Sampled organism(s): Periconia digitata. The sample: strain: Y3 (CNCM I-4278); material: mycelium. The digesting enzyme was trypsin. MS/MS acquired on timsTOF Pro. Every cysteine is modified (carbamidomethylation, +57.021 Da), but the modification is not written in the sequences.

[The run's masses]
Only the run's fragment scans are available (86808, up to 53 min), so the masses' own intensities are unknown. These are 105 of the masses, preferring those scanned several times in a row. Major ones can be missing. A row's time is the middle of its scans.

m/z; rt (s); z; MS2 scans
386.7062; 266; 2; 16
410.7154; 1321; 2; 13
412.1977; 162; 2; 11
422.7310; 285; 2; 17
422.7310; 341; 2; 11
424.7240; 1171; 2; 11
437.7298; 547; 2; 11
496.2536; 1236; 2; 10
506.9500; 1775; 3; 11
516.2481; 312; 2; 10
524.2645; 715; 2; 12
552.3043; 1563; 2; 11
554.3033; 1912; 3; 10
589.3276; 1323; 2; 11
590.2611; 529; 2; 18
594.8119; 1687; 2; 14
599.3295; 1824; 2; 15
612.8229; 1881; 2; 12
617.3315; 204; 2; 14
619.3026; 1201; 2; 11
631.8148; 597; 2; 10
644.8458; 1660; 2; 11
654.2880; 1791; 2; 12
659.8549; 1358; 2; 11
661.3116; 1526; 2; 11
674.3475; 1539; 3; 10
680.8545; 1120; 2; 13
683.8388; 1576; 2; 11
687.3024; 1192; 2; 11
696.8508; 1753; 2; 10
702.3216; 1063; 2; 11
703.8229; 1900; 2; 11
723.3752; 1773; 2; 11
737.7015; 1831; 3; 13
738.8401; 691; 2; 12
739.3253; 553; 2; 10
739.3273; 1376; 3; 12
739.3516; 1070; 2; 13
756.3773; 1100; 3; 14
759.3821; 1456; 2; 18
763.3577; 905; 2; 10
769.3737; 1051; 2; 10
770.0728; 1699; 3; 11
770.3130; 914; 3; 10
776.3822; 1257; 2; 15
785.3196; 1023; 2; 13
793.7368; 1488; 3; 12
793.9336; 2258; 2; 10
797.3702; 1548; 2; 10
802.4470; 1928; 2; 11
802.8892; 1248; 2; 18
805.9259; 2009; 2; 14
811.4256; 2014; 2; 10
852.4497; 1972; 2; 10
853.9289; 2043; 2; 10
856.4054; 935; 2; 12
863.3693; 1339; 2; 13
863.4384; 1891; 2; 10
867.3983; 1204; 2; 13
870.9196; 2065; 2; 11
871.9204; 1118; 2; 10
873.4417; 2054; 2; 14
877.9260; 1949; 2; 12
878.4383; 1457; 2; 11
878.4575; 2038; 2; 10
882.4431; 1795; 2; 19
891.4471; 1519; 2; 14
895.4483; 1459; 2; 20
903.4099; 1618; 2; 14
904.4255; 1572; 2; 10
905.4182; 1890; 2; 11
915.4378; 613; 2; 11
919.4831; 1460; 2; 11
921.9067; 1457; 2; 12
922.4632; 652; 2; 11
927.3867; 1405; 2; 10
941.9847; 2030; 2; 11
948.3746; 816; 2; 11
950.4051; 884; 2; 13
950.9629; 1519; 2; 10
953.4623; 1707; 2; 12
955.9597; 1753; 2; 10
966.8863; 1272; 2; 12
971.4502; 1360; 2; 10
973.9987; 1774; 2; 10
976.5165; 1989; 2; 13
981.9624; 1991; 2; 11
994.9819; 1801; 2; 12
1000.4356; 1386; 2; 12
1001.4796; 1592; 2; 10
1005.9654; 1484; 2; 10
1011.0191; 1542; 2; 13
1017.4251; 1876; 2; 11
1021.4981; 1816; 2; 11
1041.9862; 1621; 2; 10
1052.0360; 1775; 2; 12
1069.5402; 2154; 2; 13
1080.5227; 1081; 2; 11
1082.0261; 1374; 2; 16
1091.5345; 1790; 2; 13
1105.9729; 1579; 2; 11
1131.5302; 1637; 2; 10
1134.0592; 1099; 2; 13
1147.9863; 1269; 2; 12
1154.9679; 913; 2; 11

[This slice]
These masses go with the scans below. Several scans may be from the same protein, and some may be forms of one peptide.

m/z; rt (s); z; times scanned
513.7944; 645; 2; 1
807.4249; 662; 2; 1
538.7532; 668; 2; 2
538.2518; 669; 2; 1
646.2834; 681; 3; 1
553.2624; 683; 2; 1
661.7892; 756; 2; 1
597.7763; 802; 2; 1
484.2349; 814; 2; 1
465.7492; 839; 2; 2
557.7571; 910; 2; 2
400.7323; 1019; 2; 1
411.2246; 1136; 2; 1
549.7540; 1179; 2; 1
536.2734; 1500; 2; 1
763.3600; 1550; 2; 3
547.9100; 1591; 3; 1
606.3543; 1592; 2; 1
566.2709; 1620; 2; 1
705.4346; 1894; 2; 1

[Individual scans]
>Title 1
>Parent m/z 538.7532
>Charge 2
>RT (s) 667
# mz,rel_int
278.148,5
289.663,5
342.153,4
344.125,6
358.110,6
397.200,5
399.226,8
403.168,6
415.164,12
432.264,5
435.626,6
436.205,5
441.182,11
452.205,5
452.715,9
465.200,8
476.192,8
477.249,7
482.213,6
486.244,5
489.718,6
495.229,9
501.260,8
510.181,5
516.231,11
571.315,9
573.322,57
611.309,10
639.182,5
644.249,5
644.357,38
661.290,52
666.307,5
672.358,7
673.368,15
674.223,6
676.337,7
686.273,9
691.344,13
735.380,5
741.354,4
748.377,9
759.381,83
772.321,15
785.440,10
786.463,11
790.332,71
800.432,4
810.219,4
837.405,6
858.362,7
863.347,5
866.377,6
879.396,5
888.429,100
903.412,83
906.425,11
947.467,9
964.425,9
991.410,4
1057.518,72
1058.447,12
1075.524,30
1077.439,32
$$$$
Suggested sequence: TALECAPDAK picked at isotope +1 0.99
From: Uncharacterized protein (PDIGIT_LOCUS7293, A0A9W4XVA2)
Identified fragments: y5 501.260 | y6 661.290 | y7 790.332 | y8 903.412 | y8++ 452.205 | b8 858.362 | y7-H2O 772.321 | b4-H2O 397.200

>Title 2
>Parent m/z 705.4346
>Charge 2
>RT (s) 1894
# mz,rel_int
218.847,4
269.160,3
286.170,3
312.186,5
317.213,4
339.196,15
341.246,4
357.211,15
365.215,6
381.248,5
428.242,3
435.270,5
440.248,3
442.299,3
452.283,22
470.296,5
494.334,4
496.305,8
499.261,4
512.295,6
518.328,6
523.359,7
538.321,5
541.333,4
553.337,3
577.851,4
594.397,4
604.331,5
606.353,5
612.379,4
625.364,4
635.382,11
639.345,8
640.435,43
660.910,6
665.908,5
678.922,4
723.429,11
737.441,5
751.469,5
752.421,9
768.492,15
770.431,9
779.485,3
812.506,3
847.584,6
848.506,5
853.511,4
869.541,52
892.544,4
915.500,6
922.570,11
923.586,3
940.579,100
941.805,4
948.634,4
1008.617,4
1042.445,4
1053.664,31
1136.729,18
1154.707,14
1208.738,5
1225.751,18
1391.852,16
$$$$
Suggested sequence: ALATIATQPLIVAK 0.99
From: Mitochondrial carrier (PDIGIT_LOCUS11569, A0A9W4UP62)
Identified fragments: y3 317.213 | y6 640.435 | y7 768.492 | y8 869.541 | y8++ 435.270 | y9 940.579 | y10 1053.664 | y11 1154.707 | y11++ 577.851 | y12 1225.751 | b4 357.211 | b5 470.296 | b6 541.333 | b8 770.431 | y7-NH3 751.469 | y9-H2O 922.570 | y10-H2O++ 518.328 | y12-NH3 1208.738 | y13-H2O++ 660.910 | b4-H2O 339.196 | b5-H2O 452.283 | b8-H2O 752.421 | a5 442.299 | internal TQPL 440.248 | internal PLIVA 494.334

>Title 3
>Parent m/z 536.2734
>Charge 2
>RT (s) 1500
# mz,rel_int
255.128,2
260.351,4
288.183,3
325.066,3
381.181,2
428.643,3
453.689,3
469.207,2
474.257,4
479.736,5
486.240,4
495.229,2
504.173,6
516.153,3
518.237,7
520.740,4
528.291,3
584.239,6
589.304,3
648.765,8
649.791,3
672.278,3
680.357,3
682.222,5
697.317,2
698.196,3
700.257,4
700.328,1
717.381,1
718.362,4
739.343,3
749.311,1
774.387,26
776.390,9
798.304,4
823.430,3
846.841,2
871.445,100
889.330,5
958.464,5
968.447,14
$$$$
Suggested sequence: ISPGQWDIR 0.98
From: GS catalytic domain-containing protein (PDIGIT_LOCUS12000, A0A9W4UP39)
Identified fragments: y4 589.304 | y5 717.381 | y6 774.387 | y7 871.445 | y8 958.464 | y8++ 479.736 | y5-NH3 700.328 | internal PGQWD 584.239

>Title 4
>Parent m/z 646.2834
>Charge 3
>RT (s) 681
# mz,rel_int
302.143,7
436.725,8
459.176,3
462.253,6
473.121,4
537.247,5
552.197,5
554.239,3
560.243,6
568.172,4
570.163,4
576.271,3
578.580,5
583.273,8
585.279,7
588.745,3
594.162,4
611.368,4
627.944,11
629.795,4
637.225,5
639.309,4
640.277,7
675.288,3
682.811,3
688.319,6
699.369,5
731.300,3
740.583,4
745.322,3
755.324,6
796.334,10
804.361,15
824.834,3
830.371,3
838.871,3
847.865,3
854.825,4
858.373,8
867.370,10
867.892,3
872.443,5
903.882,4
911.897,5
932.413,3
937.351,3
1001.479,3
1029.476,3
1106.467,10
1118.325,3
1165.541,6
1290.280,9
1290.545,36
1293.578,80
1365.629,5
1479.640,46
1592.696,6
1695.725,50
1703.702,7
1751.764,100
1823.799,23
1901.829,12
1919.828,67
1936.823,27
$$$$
Suggested sequence: GGAGSQDAEYESSHVVESK 0.99
From: GS catalytic domain-containing protein (PDIGIT_LOCUS12000, A0A9W4UP39)
Identified fragments: y4 462.253 | y8 872.443 | y8++ 436.725 | y9 1001.479 | y11 1293.578 | y12++ 682.811 | y13 1479.640 | y14++ 804.361 | y15++ 847.865 | y16 1751.764 | y17++ 911.897 | b17 1703.702 | y15-H2O++ 838.871 | y16-H2O++ 867.370 | precursor-H2O+++ 640.277 | precursor 1936.823

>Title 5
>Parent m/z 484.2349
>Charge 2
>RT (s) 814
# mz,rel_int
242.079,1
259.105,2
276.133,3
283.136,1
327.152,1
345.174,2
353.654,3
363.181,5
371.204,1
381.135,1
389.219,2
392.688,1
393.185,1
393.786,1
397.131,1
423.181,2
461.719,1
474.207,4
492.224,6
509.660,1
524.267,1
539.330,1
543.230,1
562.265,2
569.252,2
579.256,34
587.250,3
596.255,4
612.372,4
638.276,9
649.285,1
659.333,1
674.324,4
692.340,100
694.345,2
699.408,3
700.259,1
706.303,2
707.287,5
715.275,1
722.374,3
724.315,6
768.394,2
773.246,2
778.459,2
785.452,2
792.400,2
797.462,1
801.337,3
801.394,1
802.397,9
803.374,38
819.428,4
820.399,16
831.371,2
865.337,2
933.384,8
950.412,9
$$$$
Suggested sequence: FQLSEESK 0.99
From: Tom7-domain-containing protein (PDIGIT_LOCUS6543, A0A9W4XUM9)
Identified fragments: y3 363.181 | y4 492.224 | y5 579.256 | y6 692.340 | y7 820.399 | b2 276.133 | b3 389.219 | y3-H2O 345.174 | y4-H2O 474.207 | y6-H2O 674.324 | y7-H2O 802.397 | y7-NH3 803.374 | b2-NH3 259.105 | b3-H2O 371.204

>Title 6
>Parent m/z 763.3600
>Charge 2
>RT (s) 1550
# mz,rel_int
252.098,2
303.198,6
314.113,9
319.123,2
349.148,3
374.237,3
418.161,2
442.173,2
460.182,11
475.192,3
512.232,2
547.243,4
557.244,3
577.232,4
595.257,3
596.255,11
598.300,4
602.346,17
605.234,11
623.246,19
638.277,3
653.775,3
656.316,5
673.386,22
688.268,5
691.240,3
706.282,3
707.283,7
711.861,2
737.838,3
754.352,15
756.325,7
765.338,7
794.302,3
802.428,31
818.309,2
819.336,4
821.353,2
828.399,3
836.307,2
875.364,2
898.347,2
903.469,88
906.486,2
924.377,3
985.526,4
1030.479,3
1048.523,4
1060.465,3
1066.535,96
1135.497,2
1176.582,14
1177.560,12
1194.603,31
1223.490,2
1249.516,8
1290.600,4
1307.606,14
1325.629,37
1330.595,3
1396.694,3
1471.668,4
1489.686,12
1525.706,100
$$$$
Suggested sequence: EAMQYTEADLAGVK 0.99
From: Uncharacterized protein (PDIGIT_LOCUS1232, A0A9W4XPU3)
Identified fragments: y3 303.198 | y4 374.237 | y6 602.346 | y7 673.386 | y8 802.428 | y9 903.469 | y10 1066.535 | y11 1194.603 | y12 1325.629 | y13 1396.694 | b4 460.182 | b5 623.246 | b8 924.377 | y10-H2O 1048.523 | y11-H2O 1176.582 | y11-NH3 1177.560 | y12-H2O 1307.606 | b3-H2O 314.113 | b4-H2O 442.173 | b5-H2O 605.234 | b6-H2O 706.282 | b7-NH3 836.307 | precursor-H2O++ 754.352 | precursor 1525.706

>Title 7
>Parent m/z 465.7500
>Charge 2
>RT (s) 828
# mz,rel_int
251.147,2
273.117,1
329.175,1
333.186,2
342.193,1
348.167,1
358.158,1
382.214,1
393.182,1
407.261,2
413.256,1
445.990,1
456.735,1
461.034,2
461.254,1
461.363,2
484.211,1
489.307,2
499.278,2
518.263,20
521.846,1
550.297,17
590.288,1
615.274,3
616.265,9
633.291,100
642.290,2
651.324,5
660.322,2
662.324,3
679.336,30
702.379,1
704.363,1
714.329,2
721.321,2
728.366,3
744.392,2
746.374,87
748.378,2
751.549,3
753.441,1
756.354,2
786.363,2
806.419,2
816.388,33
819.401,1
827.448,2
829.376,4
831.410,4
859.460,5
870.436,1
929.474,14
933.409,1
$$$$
Suggested sequence: ALLDGGASAR 0.99
From: Uncharacterized protein (PDIGIT_LOCUS7293, A0A9W4XVA2)
Identified fragments: y3 333.186 | y6 518.263 | y7 633.291 | y8 746.374 | y9 859.460 | y7-H2O 615.274 | y7-NH3 616.265 | y8-H2O 728.366 | internal GGAS 273.117

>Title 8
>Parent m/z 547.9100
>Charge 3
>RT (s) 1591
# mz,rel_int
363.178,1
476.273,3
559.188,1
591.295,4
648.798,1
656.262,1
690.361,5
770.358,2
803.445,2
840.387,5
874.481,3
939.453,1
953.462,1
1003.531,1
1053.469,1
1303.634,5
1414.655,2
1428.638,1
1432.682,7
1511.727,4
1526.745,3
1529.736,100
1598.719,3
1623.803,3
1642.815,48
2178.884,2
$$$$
Suggested sequence: unassigned

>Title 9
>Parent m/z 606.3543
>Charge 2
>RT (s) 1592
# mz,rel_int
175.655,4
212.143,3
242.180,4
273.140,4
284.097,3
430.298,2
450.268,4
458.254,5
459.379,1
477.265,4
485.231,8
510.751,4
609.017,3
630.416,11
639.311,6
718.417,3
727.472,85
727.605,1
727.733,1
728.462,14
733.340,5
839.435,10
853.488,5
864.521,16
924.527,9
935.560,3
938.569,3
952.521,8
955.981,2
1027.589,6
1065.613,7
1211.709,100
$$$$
Suggested sequence: ALYHPSIGLLK 0.99
From: CT20-domain-containing protein (PDIGIT_LOCUS7123, A0A9W4XJC2)
Identified fragments: y4 430.298 | y6 630.416 | y7 727.472 | y8 864.521 | y9 1027.589 | b8 839.435 | b9 952.521 | b10 1065.613 | a9 924.527 | precursor 1211.709

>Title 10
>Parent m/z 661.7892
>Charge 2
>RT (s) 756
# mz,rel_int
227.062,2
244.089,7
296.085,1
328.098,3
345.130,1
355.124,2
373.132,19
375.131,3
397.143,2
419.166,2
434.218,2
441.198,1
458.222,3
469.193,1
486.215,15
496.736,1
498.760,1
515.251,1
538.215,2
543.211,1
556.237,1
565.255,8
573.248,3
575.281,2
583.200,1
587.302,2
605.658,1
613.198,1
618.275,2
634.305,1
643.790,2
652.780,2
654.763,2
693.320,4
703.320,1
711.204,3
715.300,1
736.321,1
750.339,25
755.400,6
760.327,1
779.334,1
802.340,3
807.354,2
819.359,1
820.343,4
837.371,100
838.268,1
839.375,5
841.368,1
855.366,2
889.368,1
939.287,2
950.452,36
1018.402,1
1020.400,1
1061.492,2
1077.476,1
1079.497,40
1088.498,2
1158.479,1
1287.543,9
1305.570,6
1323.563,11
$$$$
Suggested sequence: DQEISGQMEASK 0.99
From: GS catalytic domain-containing protein (PDIGIT_LOCUS12000, A0A9W4UP39)
Identified fragments: y4 434.218 | y5 565.255 | y6 693.320 | y7 750.339 | y8 837.371 | y9 950.452 | y10 1079.497 | b2 244.089 | b3 373.132 | b4 486.215 | b5 573.248 | b8 889.368 | b9 1018.402 | y8-H2O 819.359 | y8-NH3 820.343 | y10-H2O 1061.492 | b2-NH3 227.062 | b3-H2O 355.124 | b4-NH3 469.193 | b11-H2O 1158.479 | a4 458.222 | precursor-H2O++ 652.780

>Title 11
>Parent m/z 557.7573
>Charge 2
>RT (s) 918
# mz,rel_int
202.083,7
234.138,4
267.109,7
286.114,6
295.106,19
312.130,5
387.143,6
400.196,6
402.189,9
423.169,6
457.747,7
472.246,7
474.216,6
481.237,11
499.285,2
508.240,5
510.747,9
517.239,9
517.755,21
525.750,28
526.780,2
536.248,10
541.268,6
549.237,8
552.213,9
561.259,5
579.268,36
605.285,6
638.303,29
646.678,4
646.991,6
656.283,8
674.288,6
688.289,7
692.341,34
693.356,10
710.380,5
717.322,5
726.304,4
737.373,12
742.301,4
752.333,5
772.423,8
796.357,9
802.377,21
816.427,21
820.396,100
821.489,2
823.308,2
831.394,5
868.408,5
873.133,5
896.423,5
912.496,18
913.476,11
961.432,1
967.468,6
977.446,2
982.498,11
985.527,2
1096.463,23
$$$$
Against scan 5, this peptide measures about 147.04 Da heavier. Recurring here: that scan's y5, y6 and y7. Moved by the same mass: that scan's b2 to 423.169 (b3 here).
Suggested sequence: M[+15.9949]FQLSEESK 0.99
From: Tom7-domain-containing protein (PDIGIT_LOCUS6543, A0A9W4XUM9)
Identified fragments: y5 579.268 | y6 692.341 | y7 820.396 | y8 967.468 | b2 295.106 | b3 423.169 | b4 536.248 | b6 752.333 | y4-H2O 474.216 | y5-H2O 561.259 | y7-H2O 802.377 | y7-NH3++ 402.189 | b5-H2O 605.285 | precursor-NH3++ 549.237

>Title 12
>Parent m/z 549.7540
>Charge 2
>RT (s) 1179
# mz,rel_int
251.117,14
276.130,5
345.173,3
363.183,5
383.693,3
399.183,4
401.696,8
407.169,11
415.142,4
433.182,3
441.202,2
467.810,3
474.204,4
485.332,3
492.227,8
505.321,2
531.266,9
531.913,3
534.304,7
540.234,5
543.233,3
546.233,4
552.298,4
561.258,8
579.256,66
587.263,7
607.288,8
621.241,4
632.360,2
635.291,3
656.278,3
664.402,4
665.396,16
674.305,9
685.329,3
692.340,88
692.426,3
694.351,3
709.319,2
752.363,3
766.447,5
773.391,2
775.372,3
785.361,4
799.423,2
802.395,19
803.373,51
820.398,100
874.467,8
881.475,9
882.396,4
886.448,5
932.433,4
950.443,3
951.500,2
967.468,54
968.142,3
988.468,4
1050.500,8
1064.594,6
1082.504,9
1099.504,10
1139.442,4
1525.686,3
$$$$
Compared with scan 11, the neutral mass is about 16.01 Da lighter. Shared peaks include scan 11's y5, y6, y7 and y8. Shifted by that mass: scan 11's b3 to 407.169.
Suggested sequence: MFQLSEESK 0.99
From: Tom7-domain-containing protein (PDIGIT_LOCUS6543, A0A9W4XUM9)
Identified fragments: y3 363.183 | y4 492.227 | y5 579.256 | y6 692.340 | y7 820.398 | y8 967.468 | b3 407.169 | b5 607.288 | y3-H2O 345.173 | y7-H2O 802.395 | y7-NH3 803.373 | y7-H2O++ 401.696 | y8-NH3 950.443 | a2 251.117 | internal FQ 276.130

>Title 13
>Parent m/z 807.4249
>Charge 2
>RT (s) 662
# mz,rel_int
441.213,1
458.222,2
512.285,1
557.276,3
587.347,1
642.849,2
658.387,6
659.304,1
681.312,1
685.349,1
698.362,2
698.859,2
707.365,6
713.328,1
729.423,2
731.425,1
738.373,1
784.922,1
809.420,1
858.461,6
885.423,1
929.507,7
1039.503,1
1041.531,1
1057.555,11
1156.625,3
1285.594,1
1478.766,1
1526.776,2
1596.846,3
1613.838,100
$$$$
Suggested sequence: TVEQVQAEAAGASKPK 0.99
From: Uncharacterized protein (PDIGIT_LOCUS1232, A0A9W4XPU3)
Identified fragments: y6 587.347 | y7 658.387 | y8 729.423 | y9 858.461 | y10 929.507 | y11 1057.555 | y12 1156.625 | y13++ 642.849 | y14++ 707.365 | b4 458.222 | b6 685.349 | b8 885.423 | y14-H2O++ 698.362 | y14-NH3++ 698.859 | b7-H2O 738.373 | precursor 1613.838

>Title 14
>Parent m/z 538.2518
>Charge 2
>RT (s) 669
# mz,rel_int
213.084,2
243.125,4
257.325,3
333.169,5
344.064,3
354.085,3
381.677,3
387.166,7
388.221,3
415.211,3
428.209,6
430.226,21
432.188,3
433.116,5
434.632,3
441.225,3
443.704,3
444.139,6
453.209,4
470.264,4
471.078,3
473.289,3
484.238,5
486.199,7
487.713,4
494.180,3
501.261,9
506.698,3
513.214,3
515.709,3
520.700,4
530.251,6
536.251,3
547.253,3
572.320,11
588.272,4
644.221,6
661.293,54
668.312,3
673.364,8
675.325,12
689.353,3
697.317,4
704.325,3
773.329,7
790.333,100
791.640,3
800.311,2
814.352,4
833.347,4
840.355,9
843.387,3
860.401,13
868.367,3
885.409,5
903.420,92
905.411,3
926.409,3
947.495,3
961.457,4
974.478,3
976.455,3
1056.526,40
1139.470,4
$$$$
Suggested sequence: TALECAPDAK 0.99
From: Uncharacterized protein (PDIGIT_LOCUS7293, A0A9W4XVA2)
Identified fragments: y3 333.169 | y4 430.226 | y5 501.261 | y6 661.293 | y7 790.333 | y8 903.420 | b4 415.211 | y5-NH3 484.238 | y8-H2O 885.409 | y8-NH3++ 443.704 | b8-H2O 840.355 | internal PD 213.084

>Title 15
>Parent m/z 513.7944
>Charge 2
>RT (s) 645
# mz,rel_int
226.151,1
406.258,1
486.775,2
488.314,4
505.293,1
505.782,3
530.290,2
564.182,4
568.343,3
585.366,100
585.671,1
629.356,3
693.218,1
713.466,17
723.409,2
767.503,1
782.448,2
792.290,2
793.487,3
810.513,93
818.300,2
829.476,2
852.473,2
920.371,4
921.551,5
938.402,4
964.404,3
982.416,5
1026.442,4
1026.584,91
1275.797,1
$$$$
Suggested sequence: SEPKPSLIR 0.99
From: Tom7-domain-containing protein (PDIGIT_LOCUS6543, A0A9W4XUM9)
Identified fragments: y4 488.314 | y5 585.366 | y6 713.466 | y7 810.513 | b8 852.473 | y5-NH3 568.343 | y7-NH3 793.487 | y8-H2O 921.551 | precursor 1026.584 | internal PK 226.151

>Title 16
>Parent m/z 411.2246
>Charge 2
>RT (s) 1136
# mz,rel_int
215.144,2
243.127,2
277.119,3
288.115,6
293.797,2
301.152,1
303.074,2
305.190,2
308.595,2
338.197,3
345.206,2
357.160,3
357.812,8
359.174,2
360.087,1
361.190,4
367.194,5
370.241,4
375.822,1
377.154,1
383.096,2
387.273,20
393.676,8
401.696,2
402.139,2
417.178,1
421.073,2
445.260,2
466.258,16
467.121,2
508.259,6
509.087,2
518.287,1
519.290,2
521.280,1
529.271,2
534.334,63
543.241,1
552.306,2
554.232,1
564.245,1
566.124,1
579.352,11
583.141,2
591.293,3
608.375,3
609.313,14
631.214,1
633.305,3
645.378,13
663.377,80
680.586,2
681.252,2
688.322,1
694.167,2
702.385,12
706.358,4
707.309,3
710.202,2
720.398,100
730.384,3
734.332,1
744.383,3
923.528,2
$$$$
Suggested sequence: TGEFLVR 0.80
From: Uncharacterized protein (PDIGIT_LOCUS7293, A0A9W4XVA2), if the peptide is right
Identified fragments: y3 387.273 | y4 534.334 | y5 663.377 | y6 720.398 | b3 288.115 | y3-NH3 370.241 | y5-H2O 645.378 | y6-H2O 702.385 | b4-H2O 417.178

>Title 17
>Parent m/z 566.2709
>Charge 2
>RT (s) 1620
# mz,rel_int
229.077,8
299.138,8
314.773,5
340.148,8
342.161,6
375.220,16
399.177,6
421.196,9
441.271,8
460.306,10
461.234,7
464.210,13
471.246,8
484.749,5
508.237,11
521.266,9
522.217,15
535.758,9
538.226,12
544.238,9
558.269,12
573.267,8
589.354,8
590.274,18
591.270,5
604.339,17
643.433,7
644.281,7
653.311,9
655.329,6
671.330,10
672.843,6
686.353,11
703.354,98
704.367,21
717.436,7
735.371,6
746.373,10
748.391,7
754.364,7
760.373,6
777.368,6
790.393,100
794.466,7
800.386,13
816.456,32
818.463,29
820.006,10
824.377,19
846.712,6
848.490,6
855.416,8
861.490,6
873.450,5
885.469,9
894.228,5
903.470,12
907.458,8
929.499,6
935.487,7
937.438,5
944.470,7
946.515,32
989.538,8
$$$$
Suggested sequence: [+42.0106]-ADLSIEEANK 0.75
From: Uncharacterized protein (PDIGIT_LOCUS1232, A0A9W4XPU3), if the peptide is right
Identified fragments: y4 461.234 | y5 590.274 | y6 703.354 | y7 790.393 | y8 903.470 | b2 229.077 | b3 342.161 | b6 671.330 | y8-H2O 885.469 | b6-H2O 653.311

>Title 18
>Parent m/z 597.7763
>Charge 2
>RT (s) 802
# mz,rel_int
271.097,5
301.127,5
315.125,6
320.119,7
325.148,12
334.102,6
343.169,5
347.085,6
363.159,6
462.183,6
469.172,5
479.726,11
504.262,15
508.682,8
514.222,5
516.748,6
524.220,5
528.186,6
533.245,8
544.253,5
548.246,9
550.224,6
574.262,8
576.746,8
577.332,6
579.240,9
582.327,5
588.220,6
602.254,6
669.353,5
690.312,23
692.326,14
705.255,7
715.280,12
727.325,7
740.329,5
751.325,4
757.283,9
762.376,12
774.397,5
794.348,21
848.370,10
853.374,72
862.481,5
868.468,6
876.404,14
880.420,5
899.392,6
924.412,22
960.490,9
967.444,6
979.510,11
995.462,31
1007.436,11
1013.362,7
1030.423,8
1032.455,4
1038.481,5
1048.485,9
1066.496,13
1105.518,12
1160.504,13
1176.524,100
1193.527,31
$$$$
Suggested sequence: QAAAYDNWQK 0.95
From: Uncharacterized protein (PDIGIT_LOCUS1232, A0A9W4XPU3)
Identified fragments: y5 690.312 | y6 853.374 | y7 924.412 | y8 995.462 | y9 1066.496 | y9-H2O 1048.485 | b4-NH3 325.148 | b6-H2O 602.254 | b9-H2O 1030.423

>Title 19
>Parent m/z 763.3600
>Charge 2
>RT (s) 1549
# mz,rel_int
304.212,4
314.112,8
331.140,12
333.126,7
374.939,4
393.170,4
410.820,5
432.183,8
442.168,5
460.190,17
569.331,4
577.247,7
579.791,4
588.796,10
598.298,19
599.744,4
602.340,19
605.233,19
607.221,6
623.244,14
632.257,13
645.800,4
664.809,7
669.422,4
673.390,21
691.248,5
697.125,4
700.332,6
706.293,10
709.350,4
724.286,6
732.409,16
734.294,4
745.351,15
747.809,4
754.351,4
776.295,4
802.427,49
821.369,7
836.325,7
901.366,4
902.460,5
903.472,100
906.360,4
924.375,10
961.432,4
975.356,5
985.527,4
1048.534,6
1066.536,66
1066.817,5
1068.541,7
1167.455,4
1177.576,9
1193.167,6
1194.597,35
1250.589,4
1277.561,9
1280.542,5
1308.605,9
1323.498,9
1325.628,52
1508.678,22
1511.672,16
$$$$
The same precursor as scan 6 and at about the same time. Shared peaks include scan 6's b8, y6, y7, y8, y9, y10, y11 and y12.
Suggested sequence: EAMQYTEADLAGVK 0.99
From: Uncharacterized protein (PDIGIT_LOCUS1232, A0A9W4XPU3)
Identified fragments: y6 602.340 | y7 673.390 | y8 802.427 | y9 903.472 | y10 1066.536 | y11 1194.597 | y12 1325.628 | b4 460.190 | b5 623.244 | b6 724.286 | b8 924.375 | b12 1280.542 | y10-H2O 1048.534 | y11-NH3 1177.576 | y11-H2O++ 588.796 | y12-NH3 1308.605 | b3-H2O 314.112 | b4-H2O 442.168 | b5-H2O 605.233 | b6-H2O 706.293 | b7-NH3 836.325 | b8-H2O 906.360 | precursor-H2O++ 754.351 | internal AMQ 331.140

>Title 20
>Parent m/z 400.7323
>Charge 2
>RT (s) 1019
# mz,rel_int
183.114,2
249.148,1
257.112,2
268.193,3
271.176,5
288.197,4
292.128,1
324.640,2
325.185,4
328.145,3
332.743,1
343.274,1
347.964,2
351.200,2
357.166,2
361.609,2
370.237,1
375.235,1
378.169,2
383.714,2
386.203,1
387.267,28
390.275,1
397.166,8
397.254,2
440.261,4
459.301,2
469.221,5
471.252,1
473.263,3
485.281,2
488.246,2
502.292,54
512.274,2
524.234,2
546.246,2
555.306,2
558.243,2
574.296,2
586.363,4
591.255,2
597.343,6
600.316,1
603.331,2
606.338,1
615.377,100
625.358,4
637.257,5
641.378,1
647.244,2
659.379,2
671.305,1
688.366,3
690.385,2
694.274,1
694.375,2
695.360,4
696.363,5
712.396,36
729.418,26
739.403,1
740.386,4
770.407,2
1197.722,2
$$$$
Suggested sequence: ANLDVIR 0.85
From: Uncharacterized protein (PDIGIT_LOCUS7293, A0A9W4XVA2)
Identified fragments: y3 387.267 | y4 502.292 | y5 615.377 | y6 729.418 | y4-NH3 485.281 | y6-NH3 712.396 | b4-NH3 397.166 | a3 271.176

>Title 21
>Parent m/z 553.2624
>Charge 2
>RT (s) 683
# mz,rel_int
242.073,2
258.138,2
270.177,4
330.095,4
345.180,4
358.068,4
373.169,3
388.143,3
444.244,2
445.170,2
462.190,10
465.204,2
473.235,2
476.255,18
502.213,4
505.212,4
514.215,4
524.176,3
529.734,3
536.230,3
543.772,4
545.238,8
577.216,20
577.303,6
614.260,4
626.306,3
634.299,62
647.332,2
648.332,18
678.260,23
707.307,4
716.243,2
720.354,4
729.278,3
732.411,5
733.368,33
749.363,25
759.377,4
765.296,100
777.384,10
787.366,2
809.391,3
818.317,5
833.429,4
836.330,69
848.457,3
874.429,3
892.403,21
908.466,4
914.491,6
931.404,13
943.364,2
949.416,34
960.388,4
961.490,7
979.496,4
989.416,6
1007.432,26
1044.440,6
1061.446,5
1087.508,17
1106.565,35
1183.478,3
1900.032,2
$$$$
Suggested sequence: GVLASTDGDDR 0.90
From: Uncharacterized protein (PDIGIT_LOCUS1232, A0A9W4XPU3)
Identified fragments: y4 462.190 | y5 577.216 | y6 678.260 | y7 765.296 | y8 836.330 | y9 949.416 | b3 270.177 | b10 931.404 | y3-NH3 388.143 | y4-NH3 445.170 | y8-H2O 818.317 | b7-H2O 626.306
Probable co-eluting peptide: VDDEATPTMK, charge 2, m/z 553.75; its peaks: y6 648.332 | y8 892.403 | b9 960.388 | y9 1007.432

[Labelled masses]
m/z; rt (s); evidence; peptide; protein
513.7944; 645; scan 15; SEPKPSLIR; Tom7-domain-containing protein (A0A9W4XUM9)
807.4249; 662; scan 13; TVEQVQAEAAGASKPK; Uncharacterized protein (A0A9W4XPU3)
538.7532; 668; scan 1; TALECAPDAK picked at isotope +1; Uncharacterized protein (A0A9W4XVA2)
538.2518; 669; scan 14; TALECAPDAK; Uncharacterized protein (A0A9W4XVA2)
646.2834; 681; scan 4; GGAGSQDAEYESSHVVESK; GS catalytic domain-containing protein (A0A9W4UP39)
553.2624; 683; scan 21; GVLASTDGDDR; Uncharacterized protein (A0A9W4XPU3)
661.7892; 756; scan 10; DQEISGQMEASK; GS catalytic domain-containing protein (A0A9W4UP39)
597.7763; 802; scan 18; QAAAYDNWQK; Uncharacterized protein (A0A9W4XPU3)
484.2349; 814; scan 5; FQLSEESK; Tom7-domain-containing protein (A0A9W4XUM9)
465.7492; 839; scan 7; ALLDGGASAR; Uncharacterized protein (A0A9W4XVA2)
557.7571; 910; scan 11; M[+15.9949]FQLSEESK; Tom7-domain-containing protein (A0A9W4XUM9)
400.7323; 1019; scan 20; ANLDVIR; Uncharacterized protein (A0A9W4XVA2)
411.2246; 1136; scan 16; TGEFLVR (uncertain); Uncharacterized protein (A0A9W4XVA2), if the peptide is right
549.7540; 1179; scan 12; MFQLSEESK; Tom7-domain-containing protein (A0A9W4XUM9)
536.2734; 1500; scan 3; ISPGQWDIR; GS catalytic domain-containing protein (A0A9W4UP39)
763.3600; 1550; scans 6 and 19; EAMQYTEADLAGVK; Uncharacterized protein (A0A9W4XPU3)
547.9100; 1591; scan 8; unassigned; -
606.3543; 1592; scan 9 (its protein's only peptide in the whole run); ALYHPSIGLLK; CT20-domain-containing protein (A0A9W4XJC2) (rests on one peptide)
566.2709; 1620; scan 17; [+42.0106]-ADLSIEEANK (uncertain); Uncharacterized protein (A0A9W4XPU3), if the peptide is right
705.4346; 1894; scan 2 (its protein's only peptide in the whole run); ALATIATQPLIVAK; Mitochondrial carrier (A0A9W4UP62) (rests on one peptide)

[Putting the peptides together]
- Scans 1, 7, 14 and 20: 3 peptides of Uncharacterized protein (PDIGIT_LOCUS7293, A0A9W4XVA2). These scans cover residues 126-142 and 218-227 of its 244 residues. Scan 16 may belong here too.
- Scans 3, 4 and 10: 3 peptides of GS catalytic domain-containing protein (PDIGIT_LOCUS12000, A0A9W4UP39). These scans cover residues 800-808, 836-854 and 899-910 of its 919 residues.
- Scans 5, 11, 12 and 15: 3 peptides of Tom7-domain-containing protein (PDIGIT_LOCUS6543, A0A9W4XUM9). These scans cover residues 1-9 and 39-47 of its 53 residues.
- Scans 6, 13, 18, 19 and 21: 4 peptides of Uncharacterized protein (PDIGIT_LOCUS1232, A0A9W4XPU3). These scans cover residues 55-64, 141-154, 243-258 and 511-521 of its 679 residues. Scan 17 may belong here too.